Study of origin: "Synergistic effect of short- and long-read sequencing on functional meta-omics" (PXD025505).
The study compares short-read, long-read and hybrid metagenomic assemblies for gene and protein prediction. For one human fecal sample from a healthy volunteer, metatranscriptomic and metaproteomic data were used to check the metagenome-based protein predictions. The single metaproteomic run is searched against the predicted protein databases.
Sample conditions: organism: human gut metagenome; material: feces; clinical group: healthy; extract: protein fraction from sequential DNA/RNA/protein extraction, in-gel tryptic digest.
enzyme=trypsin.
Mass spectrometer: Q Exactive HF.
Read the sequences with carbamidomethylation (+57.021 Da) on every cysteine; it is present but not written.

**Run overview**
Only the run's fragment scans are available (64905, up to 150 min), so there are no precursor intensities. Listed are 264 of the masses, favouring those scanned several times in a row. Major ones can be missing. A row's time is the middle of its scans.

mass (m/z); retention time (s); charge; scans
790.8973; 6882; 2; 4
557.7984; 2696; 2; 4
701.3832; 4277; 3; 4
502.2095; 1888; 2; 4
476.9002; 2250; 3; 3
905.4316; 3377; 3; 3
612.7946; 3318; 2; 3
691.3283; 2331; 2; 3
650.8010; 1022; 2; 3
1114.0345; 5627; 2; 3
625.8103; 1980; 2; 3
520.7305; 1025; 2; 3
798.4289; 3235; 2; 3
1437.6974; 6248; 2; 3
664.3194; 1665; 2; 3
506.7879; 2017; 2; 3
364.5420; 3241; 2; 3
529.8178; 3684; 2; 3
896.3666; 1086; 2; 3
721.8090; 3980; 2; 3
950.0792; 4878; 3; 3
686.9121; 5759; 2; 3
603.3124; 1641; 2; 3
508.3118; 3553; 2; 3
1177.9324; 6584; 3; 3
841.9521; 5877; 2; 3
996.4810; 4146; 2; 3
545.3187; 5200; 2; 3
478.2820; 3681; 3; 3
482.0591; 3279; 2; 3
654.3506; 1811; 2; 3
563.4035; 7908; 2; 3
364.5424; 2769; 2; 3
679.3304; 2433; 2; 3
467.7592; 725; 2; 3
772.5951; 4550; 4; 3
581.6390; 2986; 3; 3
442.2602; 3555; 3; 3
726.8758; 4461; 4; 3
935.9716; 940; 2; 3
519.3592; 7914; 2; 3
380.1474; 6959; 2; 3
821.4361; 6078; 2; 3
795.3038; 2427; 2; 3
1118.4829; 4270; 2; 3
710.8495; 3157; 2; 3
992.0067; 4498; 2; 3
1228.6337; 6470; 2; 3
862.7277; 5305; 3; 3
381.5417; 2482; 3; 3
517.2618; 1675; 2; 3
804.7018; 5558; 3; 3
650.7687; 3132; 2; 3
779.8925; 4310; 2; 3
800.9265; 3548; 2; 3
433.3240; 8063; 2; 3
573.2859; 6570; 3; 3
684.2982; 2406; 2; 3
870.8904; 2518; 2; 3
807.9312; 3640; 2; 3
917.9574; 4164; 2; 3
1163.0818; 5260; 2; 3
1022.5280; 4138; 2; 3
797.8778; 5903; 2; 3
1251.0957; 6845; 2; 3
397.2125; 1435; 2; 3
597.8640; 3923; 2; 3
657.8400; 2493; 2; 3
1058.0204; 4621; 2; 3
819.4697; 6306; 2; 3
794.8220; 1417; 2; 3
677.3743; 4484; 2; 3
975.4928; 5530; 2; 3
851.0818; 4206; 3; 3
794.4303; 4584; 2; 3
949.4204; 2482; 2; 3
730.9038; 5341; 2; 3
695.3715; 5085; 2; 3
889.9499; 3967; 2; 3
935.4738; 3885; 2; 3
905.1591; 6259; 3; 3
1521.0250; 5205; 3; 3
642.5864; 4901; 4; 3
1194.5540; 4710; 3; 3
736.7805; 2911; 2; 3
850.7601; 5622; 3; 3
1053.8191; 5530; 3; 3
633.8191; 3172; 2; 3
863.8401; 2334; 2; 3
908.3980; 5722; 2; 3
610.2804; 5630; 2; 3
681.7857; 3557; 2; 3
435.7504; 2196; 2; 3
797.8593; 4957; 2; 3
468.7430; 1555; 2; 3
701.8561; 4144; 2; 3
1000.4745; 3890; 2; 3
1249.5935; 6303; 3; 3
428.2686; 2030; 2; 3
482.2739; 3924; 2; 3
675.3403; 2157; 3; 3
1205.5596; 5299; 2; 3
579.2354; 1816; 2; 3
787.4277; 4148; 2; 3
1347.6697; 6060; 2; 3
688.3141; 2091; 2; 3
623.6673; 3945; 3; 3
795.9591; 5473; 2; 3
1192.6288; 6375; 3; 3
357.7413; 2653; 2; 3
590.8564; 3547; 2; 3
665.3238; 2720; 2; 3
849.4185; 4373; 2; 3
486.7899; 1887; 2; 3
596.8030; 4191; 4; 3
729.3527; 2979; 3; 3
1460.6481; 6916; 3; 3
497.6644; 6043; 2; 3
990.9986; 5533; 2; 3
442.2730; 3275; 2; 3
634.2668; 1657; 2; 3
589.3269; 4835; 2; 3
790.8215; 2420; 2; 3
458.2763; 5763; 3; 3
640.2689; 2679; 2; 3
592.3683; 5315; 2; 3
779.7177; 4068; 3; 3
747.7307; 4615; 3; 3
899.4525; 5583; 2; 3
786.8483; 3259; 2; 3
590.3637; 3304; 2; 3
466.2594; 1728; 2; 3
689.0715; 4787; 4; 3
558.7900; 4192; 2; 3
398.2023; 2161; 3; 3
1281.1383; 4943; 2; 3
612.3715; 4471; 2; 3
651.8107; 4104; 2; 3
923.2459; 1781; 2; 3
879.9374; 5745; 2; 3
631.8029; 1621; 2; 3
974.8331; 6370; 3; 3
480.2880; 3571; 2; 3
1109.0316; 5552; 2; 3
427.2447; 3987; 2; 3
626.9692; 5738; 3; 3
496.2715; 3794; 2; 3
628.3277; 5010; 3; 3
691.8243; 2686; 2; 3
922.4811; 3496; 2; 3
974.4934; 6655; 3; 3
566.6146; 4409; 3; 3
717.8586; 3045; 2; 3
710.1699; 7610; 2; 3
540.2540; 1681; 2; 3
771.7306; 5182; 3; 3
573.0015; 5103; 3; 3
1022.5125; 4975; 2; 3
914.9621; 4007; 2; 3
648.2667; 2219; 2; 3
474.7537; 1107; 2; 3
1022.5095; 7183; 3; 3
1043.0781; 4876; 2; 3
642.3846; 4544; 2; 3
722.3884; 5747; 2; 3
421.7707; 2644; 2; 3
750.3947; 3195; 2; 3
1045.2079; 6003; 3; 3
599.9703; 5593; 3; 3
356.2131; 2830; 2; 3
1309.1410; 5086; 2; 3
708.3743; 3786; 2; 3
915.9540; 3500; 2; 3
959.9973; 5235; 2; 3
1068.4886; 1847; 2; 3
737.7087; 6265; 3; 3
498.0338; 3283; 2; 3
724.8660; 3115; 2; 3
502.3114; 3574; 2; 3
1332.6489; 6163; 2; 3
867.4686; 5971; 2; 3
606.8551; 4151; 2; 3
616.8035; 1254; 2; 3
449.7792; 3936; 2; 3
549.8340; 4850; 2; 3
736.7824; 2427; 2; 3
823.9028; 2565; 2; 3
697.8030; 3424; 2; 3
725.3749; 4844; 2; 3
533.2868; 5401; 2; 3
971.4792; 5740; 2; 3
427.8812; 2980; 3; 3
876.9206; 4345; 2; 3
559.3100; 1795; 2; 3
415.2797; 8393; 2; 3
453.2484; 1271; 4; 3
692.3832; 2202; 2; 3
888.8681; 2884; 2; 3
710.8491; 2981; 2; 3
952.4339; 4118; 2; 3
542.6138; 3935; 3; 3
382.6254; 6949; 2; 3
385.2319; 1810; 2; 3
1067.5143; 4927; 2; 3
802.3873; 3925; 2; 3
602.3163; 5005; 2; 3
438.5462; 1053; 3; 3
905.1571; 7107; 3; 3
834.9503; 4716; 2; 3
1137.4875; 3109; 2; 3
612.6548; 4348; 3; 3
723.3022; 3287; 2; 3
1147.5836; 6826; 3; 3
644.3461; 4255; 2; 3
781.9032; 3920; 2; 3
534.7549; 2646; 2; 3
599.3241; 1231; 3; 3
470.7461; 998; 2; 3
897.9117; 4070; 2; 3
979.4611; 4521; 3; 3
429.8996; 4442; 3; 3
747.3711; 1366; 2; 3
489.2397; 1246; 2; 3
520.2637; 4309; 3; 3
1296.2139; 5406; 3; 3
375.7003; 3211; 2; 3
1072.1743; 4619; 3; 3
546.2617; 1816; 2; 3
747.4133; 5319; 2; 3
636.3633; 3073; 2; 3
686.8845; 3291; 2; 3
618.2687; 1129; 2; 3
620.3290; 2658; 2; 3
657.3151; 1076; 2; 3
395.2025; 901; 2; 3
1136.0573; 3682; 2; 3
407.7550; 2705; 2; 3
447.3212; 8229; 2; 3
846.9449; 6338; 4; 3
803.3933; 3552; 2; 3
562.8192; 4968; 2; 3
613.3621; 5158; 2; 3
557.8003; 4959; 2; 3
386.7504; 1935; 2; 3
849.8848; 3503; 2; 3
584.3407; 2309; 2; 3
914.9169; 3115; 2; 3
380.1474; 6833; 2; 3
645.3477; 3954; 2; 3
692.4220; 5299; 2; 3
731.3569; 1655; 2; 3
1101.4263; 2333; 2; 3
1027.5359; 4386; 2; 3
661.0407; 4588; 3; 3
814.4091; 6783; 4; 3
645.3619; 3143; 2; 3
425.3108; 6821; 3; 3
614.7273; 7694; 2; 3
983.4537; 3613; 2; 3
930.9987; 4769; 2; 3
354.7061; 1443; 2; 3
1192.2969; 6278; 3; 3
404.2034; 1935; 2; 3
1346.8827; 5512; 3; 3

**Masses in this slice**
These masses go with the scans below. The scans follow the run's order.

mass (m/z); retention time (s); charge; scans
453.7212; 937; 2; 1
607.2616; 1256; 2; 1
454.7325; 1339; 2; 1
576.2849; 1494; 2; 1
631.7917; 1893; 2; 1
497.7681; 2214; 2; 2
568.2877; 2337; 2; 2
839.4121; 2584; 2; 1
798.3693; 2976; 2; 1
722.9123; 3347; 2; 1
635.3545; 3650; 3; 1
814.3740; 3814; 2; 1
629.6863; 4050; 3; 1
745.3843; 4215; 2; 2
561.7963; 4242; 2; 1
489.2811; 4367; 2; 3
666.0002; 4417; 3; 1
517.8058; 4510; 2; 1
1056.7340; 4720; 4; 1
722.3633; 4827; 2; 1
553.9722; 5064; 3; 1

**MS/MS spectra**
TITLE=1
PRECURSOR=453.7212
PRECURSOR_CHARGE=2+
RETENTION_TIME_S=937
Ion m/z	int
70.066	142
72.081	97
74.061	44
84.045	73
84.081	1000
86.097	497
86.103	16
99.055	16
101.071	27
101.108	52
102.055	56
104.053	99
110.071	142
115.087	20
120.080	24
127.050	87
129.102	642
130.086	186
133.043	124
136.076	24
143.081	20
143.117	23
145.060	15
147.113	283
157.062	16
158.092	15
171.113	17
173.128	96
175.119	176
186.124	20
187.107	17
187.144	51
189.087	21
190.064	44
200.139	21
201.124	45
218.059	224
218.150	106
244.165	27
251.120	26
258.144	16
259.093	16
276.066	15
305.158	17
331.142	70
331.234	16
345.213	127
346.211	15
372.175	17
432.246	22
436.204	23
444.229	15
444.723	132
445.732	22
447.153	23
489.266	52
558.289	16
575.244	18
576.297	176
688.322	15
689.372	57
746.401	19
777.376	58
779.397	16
Peaks accounted for:
* 70.07 = imm. P
* 74.06 = imm. T
* 84.08 = imm. K-NH3
* 86.10 = imm. L/I
* 101.11 = imm. K
* 129.10 = y1-H2O
* 130.09 = y1-NH3
* 133.04 = a1
* 147.11 = y1
* 190.06 = a2
* 218.06 = b2
* 258.14 = int(GLS)
* 331.14 = b3
* 345.21 = y3
* 432.25 = y4
* 489.27 = y5
* 558.29 = y6-H2O
* 576.30 = y6
* 746.40 = y8
Proposed sequence: CGLSGSPTK 0.99

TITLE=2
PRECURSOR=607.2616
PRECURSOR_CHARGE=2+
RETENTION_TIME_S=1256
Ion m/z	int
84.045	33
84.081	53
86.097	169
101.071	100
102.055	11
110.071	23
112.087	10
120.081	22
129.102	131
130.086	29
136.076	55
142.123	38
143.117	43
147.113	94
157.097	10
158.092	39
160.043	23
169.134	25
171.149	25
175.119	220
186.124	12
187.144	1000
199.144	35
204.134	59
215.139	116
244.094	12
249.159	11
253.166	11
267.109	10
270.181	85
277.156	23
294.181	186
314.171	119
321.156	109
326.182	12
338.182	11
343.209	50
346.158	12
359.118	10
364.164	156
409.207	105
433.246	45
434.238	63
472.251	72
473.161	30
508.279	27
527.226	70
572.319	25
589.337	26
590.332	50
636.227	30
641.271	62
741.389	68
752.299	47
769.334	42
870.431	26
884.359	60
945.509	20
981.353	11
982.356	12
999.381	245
Peaks accounted for:
* 84.05 = imm. Q-NH3
* 84.08 = imm. K-NH3
* 86.10 = imm. L/I
* 101.07 = imm. Q
* 129.10 = y1-H2O
* 130.09 = y1-NH3
* 136.08 = imm. Y
* 147.11 = y1
* 186.12 = y2-H2O
* 187.14 = a2
* 204.13 = y2
* 215.14 = b2
* 244.09 = int(DQ)
* 359.12 = int(DDQ)
* 364.16 = y3
* 473.16 = int(DDQN)
* 527.23 = y4
* 641.27 = y5
* 752.30 = y6-NH3
* 769.33 = y6
* 884.36 = y7
* 982.36 = y8-NH3
* 999.38 = y8
Proposed sequence: TIDDQNYCGK 0.99

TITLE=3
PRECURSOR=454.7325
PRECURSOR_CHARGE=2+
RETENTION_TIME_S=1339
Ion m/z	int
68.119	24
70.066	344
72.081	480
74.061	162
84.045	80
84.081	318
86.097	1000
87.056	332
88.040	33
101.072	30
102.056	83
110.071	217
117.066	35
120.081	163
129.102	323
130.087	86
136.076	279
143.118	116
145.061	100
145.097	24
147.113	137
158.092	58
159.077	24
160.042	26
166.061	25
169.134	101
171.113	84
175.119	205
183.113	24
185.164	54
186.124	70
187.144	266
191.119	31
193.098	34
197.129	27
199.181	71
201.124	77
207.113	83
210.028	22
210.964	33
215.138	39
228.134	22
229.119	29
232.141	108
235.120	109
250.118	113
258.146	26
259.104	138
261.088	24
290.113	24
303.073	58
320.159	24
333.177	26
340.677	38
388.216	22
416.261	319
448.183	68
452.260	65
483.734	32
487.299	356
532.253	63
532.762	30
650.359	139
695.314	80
Peaks accounted for:
* 86.10 = imm. L/I
* 87.06 = imm. N
* 117.07 = a2
* 136.08 = imm. Y
* 145.06 = b2
* 158.09 = y1-NH3
* 175.12 = y1
* 232.14 = y2
* 259.10 = b3
* 416.26 = y4
* 487.30 = y5
* 650.36 = y6
Proposed sequence: SGNYALAGR 0.99

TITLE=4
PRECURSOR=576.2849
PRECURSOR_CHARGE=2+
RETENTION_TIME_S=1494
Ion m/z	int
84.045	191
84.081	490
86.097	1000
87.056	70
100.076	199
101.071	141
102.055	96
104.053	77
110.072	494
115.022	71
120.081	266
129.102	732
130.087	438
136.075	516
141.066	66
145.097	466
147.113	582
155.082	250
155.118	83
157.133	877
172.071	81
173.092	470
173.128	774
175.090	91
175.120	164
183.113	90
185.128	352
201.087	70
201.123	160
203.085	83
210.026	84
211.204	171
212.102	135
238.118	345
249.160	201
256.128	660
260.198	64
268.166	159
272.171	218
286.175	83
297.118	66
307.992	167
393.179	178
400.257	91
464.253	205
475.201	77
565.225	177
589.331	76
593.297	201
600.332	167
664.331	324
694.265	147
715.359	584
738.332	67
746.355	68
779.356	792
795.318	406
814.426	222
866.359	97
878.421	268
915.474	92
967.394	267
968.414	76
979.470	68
Peaks accounted for:
* 84.05 = imm. E-H2O
* 84.08 = imm. K-NH3
* 86.10 = imm. L/I
* 102.06 = imm. E
* 104.05 = imm. M
* 129.10 = y1-H2O
* 130.09 = y1-NH3
* 145.10 = a2
* 147.11 = y1
* 155.08 = b2-H2O
* 173.09 = b2
* 256.13 = b3-H2O
* 260.20 = y2
* 400.26 = y4-CH4SO
* 464.25 = y4
* 593.30 = y5
* 600.33 = y6-CH4SO
* 664.33 = y6
* 715.36 = y7-CH4SO
* 779.36 = y7
* 814.43 = y8-CH4SO
* 878.42 = y8
* 915.47 = y9-CH4SO
* 979.47 = y9
Proposed sequence: ATTVDAEGM[+15.9949]IK 0.99
Probably mixed in: ALTATEGDMDK, charge 2, m/z 576.27; its peaks: b2 185.13, b3 286.18, y3 393.18, y5 565.23, y7 795.32, y8 866.36

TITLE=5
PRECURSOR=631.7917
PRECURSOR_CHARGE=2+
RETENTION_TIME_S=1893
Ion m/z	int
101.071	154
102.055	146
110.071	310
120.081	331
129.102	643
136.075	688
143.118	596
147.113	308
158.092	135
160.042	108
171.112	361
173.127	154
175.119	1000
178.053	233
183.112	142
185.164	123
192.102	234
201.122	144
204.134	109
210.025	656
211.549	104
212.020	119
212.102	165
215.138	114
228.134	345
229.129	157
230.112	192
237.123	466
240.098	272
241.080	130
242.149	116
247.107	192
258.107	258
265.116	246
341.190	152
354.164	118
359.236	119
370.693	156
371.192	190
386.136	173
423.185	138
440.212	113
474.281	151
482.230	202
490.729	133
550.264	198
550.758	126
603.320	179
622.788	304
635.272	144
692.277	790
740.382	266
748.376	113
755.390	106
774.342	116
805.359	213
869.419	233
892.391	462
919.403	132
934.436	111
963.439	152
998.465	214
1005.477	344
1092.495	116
Peaks accounted for:
* 101.07 = a1
* 102.06 = imm. E
* 158.09 = y1-NH3
* 175.12 = y1
* 230.11 = a2
* 240.10 = b2-H2O
* 241.08 = b2-NH3
* 242.15 = int(IGA)
* 258.11 = b2
* 354.16 = b3-NH3
* 371.19 = b3
* 440.21 = b4-H2O
* 622.79 = parent-H2O 2+
* 692.28 = y6
* 805.36 = y7
* 892.39 = y8
* 1005.48 = y9
Proposed sequence: QELSIGANCDR 0.99

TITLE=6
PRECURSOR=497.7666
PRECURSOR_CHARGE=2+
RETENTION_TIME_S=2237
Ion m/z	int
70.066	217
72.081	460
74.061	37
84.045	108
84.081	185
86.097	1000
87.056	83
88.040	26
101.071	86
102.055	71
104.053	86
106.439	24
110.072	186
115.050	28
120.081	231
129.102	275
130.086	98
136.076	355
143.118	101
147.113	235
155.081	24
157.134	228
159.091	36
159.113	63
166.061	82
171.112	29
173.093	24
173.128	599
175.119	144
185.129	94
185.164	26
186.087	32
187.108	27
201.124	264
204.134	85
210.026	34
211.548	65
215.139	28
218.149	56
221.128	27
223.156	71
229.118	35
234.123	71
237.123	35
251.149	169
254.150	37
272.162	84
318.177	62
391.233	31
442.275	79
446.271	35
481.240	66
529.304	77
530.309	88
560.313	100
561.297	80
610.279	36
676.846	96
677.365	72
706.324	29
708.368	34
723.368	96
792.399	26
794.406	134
Peaks accounted for:
* 84.05 = imm. E-H2O
* 84.08 = imm. K-NH3
* 86.10 = imm. L/I
* 87.06 = imm. N
* 102.06 = imm. E
* 129.10 = y1-H2O
* 130.09 = y1-NH3
* 136.08 = imm. Y
* 147.11 = y1
* 157.13 = int(LA-CO)
* 173.13 = a2
* 185.13 = int(LA)
* 187.11 = y2-NH3
* 201.12 = b2
* 204.13 = y2
* 254.15 = b3-H2O
* 272.16 = b3
* 318.18 = y3
* 481.24 = y4
* 610.28 = y5
* 723.37 = y6
* 794.41 = y7
Proposed sequence: SLALEYNGK 0.99

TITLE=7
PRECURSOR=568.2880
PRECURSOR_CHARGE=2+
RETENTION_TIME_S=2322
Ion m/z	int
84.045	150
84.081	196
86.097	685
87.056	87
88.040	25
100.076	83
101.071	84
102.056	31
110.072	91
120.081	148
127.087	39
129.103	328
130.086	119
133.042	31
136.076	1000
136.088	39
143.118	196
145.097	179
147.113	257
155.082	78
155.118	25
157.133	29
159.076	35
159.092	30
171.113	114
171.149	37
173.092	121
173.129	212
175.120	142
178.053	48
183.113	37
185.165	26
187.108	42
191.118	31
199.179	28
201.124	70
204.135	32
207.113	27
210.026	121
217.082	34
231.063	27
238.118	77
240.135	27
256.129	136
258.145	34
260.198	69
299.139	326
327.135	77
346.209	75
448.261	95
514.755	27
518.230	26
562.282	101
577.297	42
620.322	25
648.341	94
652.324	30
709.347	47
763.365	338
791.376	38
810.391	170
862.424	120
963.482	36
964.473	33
Against scan 4, this peptide measures about 15.99 Da lighter. Recurring here: scan 4's b2, y1 and y2. Shifted by that mass: scan 4's y4 to 448.26, y5 to 577.30, y6 to 648.34, y7 to 763.37, y8 to 862.42.
Peaks accounted for:
* 84.05 = imm. E-H2O
* 84.08 = imm. K-NH3
* 86.10 = imm. L/I
* 88.04 = imm. D
* 102.06 = imm. E
* 129.10 = y1-H2O
* 130.09 = y1-NH3
* 145.10 = a2
* 147.11 = y1
* 155.08 = b2-H2O
* 173.09 = b2
* 256.13 = b3-H2O
* 260.20 = y2
* 448.26 = y4
* 577.30 = y5
* 648.34 = y6
* 763.37 = y7
* 862.42 = y8
* 963.48 = y9
Proposed sequence: ATTVDAEGMIK 0.99

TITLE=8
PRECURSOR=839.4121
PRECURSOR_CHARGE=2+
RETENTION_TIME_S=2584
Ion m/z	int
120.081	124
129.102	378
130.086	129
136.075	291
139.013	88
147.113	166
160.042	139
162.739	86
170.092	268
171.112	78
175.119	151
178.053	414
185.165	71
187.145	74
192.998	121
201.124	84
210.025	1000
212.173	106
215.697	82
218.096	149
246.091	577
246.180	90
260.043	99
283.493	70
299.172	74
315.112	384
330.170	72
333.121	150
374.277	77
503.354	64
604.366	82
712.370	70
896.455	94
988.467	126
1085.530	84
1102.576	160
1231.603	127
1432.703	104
Peaks accounted for:
* 129.10 = y1-H2O
* 130.09 = y1-NH3
* 147.11 = y1
* 218.10 = a2
* 246.09 = b2
* 246.18 = y2
* 315.11 = b3-H2O
* 333.12 = b3
* 374.28 = y3
* 1102.58 = y10
* 1231.60 = y11
Proposed sequence: NMSIEAQADEVDKVK as its M+1 isotope 0.99

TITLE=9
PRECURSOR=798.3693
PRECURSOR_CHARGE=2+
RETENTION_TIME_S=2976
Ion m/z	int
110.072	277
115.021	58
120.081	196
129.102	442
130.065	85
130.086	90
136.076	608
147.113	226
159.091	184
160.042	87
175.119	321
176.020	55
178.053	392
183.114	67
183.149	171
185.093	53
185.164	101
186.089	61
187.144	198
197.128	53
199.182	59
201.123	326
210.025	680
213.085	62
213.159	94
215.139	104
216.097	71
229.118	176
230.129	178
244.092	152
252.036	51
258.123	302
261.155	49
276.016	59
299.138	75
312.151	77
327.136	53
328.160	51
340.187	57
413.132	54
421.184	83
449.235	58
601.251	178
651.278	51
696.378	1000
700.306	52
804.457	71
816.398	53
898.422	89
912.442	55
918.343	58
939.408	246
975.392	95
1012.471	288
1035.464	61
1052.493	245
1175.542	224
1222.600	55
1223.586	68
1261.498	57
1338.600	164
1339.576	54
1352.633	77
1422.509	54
Peaks accounted for:
* 136.08 = imm. Y
* 159.09 = imm. W
* 175.12 = y1
* 230.13 = a2
* 258.12 = b2
* 312.15 = int(DPV)
* 328.16 = int(VNN)
* 421.18 = b3
* 696.38 = y6
* 898.42 = y8
* 1012.47 = y9
* 1175.54 = y10
* 1338.60 = y11
Proposed sequence: WAYYNSDPVNNPR 0.99

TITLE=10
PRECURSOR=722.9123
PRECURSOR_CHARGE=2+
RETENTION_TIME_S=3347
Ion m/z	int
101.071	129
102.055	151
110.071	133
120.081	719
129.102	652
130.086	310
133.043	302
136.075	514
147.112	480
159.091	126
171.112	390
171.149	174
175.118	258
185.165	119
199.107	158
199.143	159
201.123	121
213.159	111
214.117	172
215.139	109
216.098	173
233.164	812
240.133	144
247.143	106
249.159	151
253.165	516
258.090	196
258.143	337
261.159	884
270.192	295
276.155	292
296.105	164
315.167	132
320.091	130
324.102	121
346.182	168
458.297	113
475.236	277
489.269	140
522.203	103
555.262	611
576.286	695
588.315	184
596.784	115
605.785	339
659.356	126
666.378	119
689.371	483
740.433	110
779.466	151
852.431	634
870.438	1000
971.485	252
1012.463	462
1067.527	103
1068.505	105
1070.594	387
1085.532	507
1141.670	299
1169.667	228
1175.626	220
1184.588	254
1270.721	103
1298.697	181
Peaks accounted for:
* 102.06 = imm. E
* 120.08 = imm. F
* 129.10 = y1-H2O
* 130.09 = y1-NH3
* 147.11 = y1
* 214.12 = int(GGV)
* 253.17 = b2-NH3
* 258.14 = y2-H2O
* 270.19 = b2
* 276.16 = y2
* 489.27 = y5
* 588.32 = y11 2+
* 1070.59 = b10
* 1141.67 = a11
* 1169.67 = b11
* 1175.63 = y11
* 1298.70 = b12
Proposed sequence: LRPLIESFGGVEK 0.99

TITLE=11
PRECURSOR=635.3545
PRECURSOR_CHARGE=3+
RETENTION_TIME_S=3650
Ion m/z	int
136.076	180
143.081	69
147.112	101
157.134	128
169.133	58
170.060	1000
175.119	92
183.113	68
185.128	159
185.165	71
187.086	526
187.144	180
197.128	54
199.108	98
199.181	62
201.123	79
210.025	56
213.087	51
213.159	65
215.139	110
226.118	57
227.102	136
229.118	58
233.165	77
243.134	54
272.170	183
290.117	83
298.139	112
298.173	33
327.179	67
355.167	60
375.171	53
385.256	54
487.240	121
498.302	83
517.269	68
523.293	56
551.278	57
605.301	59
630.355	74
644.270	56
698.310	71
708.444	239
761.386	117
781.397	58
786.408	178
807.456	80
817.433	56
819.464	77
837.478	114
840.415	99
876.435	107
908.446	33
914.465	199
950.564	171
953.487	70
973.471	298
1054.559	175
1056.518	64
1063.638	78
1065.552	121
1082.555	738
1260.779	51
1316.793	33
Peaks accounted for:
* 143.08 = b2
* 147.11 = y1
* 226.12 = b3-CH4SO
* 290.12 = b3
* 498.30 = y4
* 644.27 = b7
* 708.44 = y6
* 807.46 = y15 2+
* 819.46 = y7-H2O
* 837.48 = y7
* 950.56 = y8
* 1063.64 = y9
* 1316.79 = y12
Proposed sequence: AAM[+15.9949]PEAGPVILEPIHTLK as its M+1 isotope 0.99

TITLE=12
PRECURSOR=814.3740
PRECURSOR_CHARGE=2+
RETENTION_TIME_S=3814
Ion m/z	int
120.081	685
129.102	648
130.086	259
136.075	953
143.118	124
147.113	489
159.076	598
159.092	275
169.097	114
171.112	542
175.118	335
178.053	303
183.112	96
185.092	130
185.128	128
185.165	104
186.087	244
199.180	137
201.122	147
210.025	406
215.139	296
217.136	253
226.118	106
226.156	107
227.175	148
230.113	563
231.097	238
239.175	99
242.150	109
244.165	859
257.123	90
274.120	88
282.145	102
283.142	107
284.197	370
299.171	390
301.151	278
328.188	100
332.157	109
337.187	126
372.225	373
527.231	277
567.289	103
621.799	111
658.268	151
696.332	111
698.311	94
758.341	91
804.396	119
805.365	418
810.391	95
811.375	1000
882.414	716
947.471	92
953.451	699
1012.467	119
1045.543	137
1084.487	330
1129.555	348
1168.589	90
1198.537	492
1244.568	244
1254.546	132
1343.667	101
Peaks accounted for:
* 136.08 = imm. Y
* 175.12 = y1
* 186.09 = b2
* 274.12 = int(MAA)
* 282.15 = b3-NH3
* 299.17 = b3
* 527.23 = b5-NH3
* 658.27 = b6-NH3
* 805.37 = parent-H2O 2+
* 811.38 = y7
* 882.41 = y8
* 953.45 = y9
* 1084.49 = y10
* 1198.54 = y11
Proposed sequence: QGLMNMAAPSYASMR 0.85; else anything else 0.15

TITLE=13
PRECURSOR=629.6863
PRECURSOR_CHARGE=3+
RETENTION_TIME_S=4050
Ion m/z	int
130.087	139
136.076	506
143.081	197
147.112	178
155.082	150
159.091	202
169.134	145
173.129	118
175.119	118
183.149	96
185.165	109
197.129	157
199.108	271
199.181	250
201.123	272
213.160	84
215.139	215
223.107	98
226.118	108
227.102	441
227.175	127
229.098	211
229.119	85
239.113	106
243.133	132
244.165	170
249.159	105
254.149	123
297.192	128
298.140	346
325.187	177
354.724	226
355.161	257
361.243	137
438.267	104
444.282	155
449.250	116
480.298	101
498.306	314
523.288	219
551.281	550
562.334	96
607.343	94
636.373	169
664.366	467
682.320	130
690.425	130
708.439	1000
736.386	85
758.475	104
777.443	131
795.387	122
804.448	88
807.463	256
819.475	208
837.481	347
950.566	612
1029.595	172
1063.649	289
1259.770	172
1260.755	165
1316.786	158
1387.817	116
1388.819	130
Peaks accounted for:
* 130.09 = y1-NH3
* 143.08 = b2
* 147.11 = y1
* 226.12 = int(AGP)
* 254.15 = int(GPV)
* 297.19 = y5-H2O 2+
* 298.14 = int(PEA)
* 325.19 = int(AGPV)
* 354.72 = y6 2+
* 355.16 = int(PEAG)
* 361.24 = y3
* 449.25 = int(PIHT)
* 480.30 = y4-H2O
* 498.31 = y4
* 551.28 = int(PEAGPV)
* 562.33 = int(PIHTL)
* 690.43 = y6-H2O
* 708.44 = y6
* 807.46 = y15 2+
* 819.48 = y7-H2O
* 837.48 = y7
* 950.57 = y8
* 1063.65 = y9
* 1259.77 = y11
* 1316.79 = y12
* 1387.82 = y13
* 1388.82 = y13 isotope
Proposed sequence: AAMPEAGPVILEPIHTLK 0.99

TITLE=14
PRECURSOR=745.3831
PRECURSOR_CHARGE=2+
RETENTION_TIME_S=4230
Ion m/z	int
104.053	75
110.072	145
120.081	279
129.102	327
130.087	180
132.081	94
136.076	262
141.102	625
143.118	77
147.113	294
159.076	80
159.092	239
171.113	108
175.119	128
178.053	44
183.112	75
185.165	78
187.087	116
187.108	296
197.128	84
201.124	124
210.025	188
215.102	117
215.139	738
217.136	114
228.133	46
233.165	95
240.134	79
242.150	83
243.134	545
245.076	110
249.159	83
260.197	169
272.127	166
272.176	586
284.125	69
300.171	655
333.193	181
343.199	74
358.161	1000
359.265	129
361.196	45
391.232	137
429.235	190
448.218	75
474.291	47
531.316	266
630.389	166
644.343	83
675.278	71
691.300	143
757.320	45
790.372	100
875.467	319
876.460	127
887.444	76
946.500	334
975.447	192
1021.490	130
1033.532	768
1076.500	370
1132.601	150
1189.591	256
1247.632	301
Peaks accounted for:
* 104.05 = imm. M
* 129.10 = y1-H2O
* 130.09 = y1-NH3
* 147.11 = y1
* 159.08 = int(SA)
* 187.11 = int(VS)
* 215.10 = int(DV)
* 215.14 = a2
* 243.13 = b2
* 245.08 = int(ED)
* 260.20 = y2
* 358.16 = b3
* 359.27 = y3
* 429.24 = y8-H2O 2+
* 474.29 = y4
* 531.32 = y5
* 630.39 = y6
* 875.47 = y8
* 946.50 = y9
* 1033.53 = y10
* 1132.60 = y11
* 1247.63 = y12
Proposed sequence: LEDVSAMNVGDVLK 0.99

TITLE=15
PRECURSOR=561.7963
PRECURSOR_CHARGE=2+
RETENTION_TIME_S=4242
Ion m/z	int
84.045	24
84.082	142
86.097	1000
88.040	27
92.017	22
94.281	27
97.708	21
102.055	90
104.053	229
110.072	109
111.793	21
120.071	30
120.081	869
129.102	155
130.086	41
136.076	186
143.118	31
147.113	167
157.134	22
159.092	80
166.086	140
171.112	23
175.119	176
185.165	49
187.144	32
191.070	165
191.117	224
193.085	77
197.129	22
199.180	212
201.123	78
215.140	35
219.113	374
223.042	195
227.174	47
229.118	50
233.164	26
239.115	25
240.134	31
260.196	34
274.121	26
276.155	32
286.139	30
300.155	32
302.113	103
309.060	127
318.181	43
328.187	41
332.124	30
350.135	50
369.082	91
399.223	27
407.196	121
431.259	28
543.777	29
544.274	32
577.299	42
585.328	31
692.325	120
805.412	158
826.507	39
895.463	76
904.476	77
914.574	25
Peaks accounted for:
* 84.05 = imm. E-H2O
* 84.08 = imm. K-NH3
* 86.10 = imm. L/I
* 88.04 = imm. D
* 102.06 = imm. E
* 104.05 = imm. M
* 120.08 = imm. F
* 129.10 = y1-H2O
* 130.09 = y1-NH3
* 143.12 = int(AV-CO)
* 147.11 = y1
* 171.11 = int(AV)
* 191.12 = a2
* 201.12 = int(LD-CO)
* 219.11 = b2
* 229.12 = int(LD)
* 276.16 = y2
* 286.14 = int(DAV)
* 300.16 = int(LDA)
* 318.18 = b3
* 328.19 = int(VLD)
* 399.22 = int(AVLD)
* 407.20 = y3
* 431.26 = b4
* 577.30 = y5
* 692.33 = y6
* 805.41 = y7
* 904.48 = y8
Proposed sequence: FAVLDAVMEK 0.99

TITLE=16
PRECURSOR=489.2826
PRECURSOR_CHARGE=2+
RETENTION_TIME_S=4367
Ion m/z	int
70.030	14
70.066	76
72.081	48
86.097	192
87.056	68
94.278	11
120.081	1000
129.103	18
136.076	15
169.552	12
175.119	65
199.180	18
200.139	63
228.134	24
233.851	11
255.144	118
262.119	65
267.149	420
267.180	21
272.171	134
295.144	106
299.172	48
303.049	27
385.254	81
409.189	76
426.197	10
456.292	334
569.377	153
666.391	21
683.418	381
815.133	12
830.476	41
Peaks accounted for:
* 70.07 = imm. P
* 86.10 = imm. L/I
* 87.06 = imm. N
* 120.08 = imm. F
* 175.12 = y1
* 200.14 = int(NI-CO)
* 228.13 = int(NI)
* 255.14 = y2-NH3
* 262.12 = int(FN)
* 267.15 = a2
* 272.17 = y2
* 295.14 = b2
* 299.17 = int(NIA)
* 385.25 = y3
* 409.19 = b3
* 456.29 = y4
* 569.38 = y5
* 666.39 = y6-NH3
* 683.42 = y6
Proposed sequence: FFNIALPR 0.99

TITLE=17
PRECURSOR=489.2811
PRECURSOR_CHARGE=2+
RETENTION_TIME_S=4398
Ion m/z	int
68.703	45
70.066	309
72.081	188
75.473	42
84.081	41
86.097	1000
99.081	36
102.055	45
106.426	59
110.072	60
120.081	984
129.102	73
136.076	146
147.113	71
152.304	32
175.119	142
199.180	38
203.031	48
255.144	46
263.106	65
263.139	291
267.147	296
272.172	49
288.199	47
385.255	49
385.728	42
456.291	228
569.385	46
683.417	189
The same precursor as scan 16. Recurring here: that scan's y1, y2, y3, y4, y5 and y6.
Peaks accounted for:
* 70.07 = imm. P
* 86.10 = imm. L/I
* 120.08 = imm. F
* 175.12 = y1
* 255.14 = y2-NH3
* 267.15 = a2
* 272.17 = y2
* 385.26 = y3
* 456.29 = y4
* 569.39 = y5
* 683.42 = y6
Proposed sequence: FFNIALPR 0.99

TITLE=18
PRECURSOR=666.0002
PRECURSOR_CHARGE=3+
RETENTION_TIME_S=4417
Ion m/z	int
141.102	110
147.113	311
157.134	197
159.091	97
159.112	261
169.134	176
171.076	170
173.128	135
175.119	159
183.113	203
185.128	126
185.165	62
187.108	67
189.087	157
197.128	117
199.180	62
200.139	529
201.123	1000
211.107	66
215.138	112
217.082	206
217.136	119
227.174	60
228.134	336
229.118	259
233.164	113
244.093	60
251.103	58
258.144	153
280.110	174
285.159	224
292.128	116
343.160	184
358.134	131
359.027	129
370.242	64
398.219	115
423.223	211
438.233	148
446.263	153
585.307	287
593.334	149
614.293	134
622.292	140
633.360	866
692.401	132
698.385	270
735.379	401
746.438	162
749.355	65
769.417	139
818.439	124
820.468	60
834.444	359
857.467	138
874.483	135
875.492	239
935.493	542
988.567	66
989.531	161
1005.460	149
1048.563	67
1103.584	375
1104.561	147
Peaks accounted for:
* 147.11 = y1
* 189.09 = a2
* 211.11 = y3-NH3 2+
* 217.08 = b2
* 258.14 = y2-NH3
* 438.23 = y3
* 585.31 = y4
* 614.29 = b5
* 698.39 = y5
* 769.42 = y6
Proposed sequence: TDLFHPVGDGSTALFYQK 0.90

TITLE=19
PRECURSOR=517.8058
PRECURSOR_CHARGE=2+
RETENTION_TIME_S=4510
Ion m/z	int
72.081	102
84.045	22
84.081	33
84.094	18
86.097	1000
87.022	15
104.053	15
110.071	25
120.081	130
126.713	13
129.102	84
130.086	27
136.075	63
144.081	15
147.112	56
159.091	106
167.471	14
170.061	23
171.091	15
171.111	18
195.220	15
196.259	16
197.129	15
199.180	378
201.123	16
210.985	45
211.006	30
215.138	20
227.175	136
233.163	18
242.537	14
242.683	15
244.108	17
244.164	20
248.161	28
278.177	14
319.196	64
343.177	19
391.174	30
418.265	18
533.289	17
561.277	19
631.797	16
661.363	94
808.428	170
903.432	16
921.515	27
Peaks accounted for:
* 72.08 = imm. V
* 84.08 = imm. K-NH3
* 86.10 = imm. L/I
* 120.08 = imm. F
* 129.10 = y1-H2O
* 130.09 = y1-NH3
* 147.11 = y1
* 159.09 = imm. W
* 171.11 = int(VA)
* 199.18 = a2
* 201.12 = y4-NH3 2+
* 227.18 = b2
* 244.11 = int(GW)
* 248.16 = y2
* 319.20 = y3
* 343.18 = int(GWV)
* 391.17 = int(FGW)
* 418.27 = y4
* 661.36 = y6
* 808.43 = y7
* 921.52 = y8
Proposed sequence: ILFGWVATK 0.99

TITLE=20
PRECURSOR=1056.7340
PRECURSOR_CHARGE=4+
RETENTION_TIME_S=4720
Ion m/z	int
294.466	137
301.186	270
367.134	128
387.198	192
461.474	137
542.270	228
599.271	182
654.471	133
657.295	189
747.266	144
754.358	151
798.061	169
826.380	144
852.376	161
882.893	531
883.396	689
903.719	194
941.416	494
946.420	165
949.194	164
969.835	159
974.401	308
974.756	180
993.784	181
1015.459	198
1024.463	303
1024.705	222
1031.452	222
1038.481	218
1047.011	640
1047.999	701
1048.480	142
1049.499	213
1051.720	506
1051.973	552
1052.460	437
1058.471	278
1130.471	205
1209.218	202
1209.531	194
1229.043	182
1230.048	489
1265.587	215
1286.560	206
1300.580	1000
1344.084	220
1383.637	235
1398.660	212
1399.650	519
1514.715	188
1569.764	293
Peaks accounted for:
* 367.13 = int(HGGD)
* 387.20 = b3
* 599.27 = b5
* 882.89 = b17 2+
* 883.40 = b17 2+ isotope
* 941.42 = b26 3+
* 1015.46 = y8
* 1051.72 = parent-NH3 4+
* 1051.97 = parent-NH3 4+ isotope
* 1130.47 = y9
* 1229.04 = y21 2+
* 1286.56 = y22 2+
* 1300.58 = y11
* 1398.66 = b13
* 1399.65 = y12
Proposed sequence: ETRPDLGLGICGEHGGDPSSVEFCHNVGLDYVSCSPFR as its M+3 isotope 0.55; else anything else 0.45

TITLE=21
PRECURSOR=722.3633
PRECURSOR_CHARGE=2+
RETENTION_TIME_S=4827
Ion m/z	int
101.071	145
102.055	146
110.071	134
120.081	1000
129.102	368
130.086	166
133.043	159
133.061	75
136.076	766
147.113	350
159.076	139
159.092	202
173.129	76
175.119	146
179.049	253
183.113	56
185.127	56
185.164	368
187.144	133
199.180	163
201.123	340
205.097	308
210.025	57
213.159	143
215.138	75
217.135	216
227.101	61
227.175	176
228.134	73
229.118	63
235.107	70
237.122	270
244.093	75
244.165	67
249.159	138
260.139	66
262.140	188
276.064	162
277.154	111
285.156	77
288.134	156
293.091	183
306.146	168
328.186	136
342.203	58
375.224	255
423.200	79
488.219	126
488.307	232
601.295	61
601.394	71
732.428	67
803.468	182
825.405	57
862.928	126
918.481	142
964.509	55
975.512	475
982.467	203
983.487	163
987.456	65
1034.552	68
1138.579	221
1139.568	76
Peaks accounted for:
* 120.08 = imm. F
* 129.10 = y1-H2O
* 130.09 = y1-NH3
* 136.08 = imm. Y
* 147.11 = y1
* 159.08 = int(GT)
* 199.18 = int(LI-CO)
* 201.12 = int(LD-CO)
* 205.10 = b2
* 227.18 = int(LI)
* 229.12 = int(LD)
* 244.09 = int(GDA)
* 262.14 = y2
* 288.13 = b3-H2O
* 306.15 = b3
* 342.20 = int(ILD)
* 375.22 = y3
* 488.31 = y4
* 601.39 = y5
* 732.43 = y6
* 803.47 = y7
* 975.51 = y9
* 1138.58 = y10
Proposed sequence: FGTYGDAMLILDK 0.99

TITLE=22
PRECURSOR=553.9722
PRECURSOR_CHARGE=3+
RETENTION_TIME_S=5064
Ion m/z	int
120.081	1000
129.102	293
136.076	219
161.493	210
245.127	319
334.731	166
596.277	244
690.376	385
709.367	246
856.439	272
Peaks accounted for:
* 120.08 = imm. F
* 129.10 = y1-H2O
* 245.13 = int(PF)
* 596.28 = b5
* 690.38 = y6
* 709.37 = b6
* 856.44 = b7
Proposed sequence: VMIHDIFIPFVAEK as its M+1 isotope 0.90

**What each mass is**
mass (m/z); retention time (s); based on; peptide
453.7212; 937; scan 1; CGLSGSPTK
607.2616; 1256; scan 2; TIDDQNYCGK
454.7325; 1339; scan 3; SGNYALAGR
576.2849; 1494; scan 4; ATTVDAEGM[+15.9949]IK
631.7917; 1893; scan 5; QELSIGANCDR
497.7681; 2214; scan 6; SLALEYNGK
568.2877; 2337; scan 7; ATTVDAEGMIK
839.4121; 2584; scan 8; NMSIEAQADEVDKVK as its M+1 isotope
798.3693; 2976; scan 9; WAYYNSDPVNNPR
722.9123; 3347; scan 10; LRPLIESFGGVEK
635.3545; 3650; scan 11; AAM[+15.9949]PEAGPVILEPIHTLK as its M+1 isotope
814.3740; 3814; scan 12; QGLMNMAAPSYASMR
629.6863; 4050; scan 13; AAMPEAGPVILEPIHTLK
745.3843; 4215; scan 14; LEDVSAMNVGDVLK
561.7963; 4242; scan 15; FAVLDAVMEK
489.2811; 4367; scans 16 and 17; FFNIALPR
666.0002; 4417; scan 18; TDLFHPVGDGSTALFYQK
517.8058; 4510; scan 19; ILFGWVATK
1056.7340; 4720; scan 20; ETRPDLGLGICGEHGGDPSSVEFCHNVGLDYVSCSPFR as its M+3 isotope (uncertain)
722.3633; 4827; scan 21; FGTYGDAMLILDK
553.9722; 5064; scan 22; VMIHDIFIPFVAEK as its M+1 isotope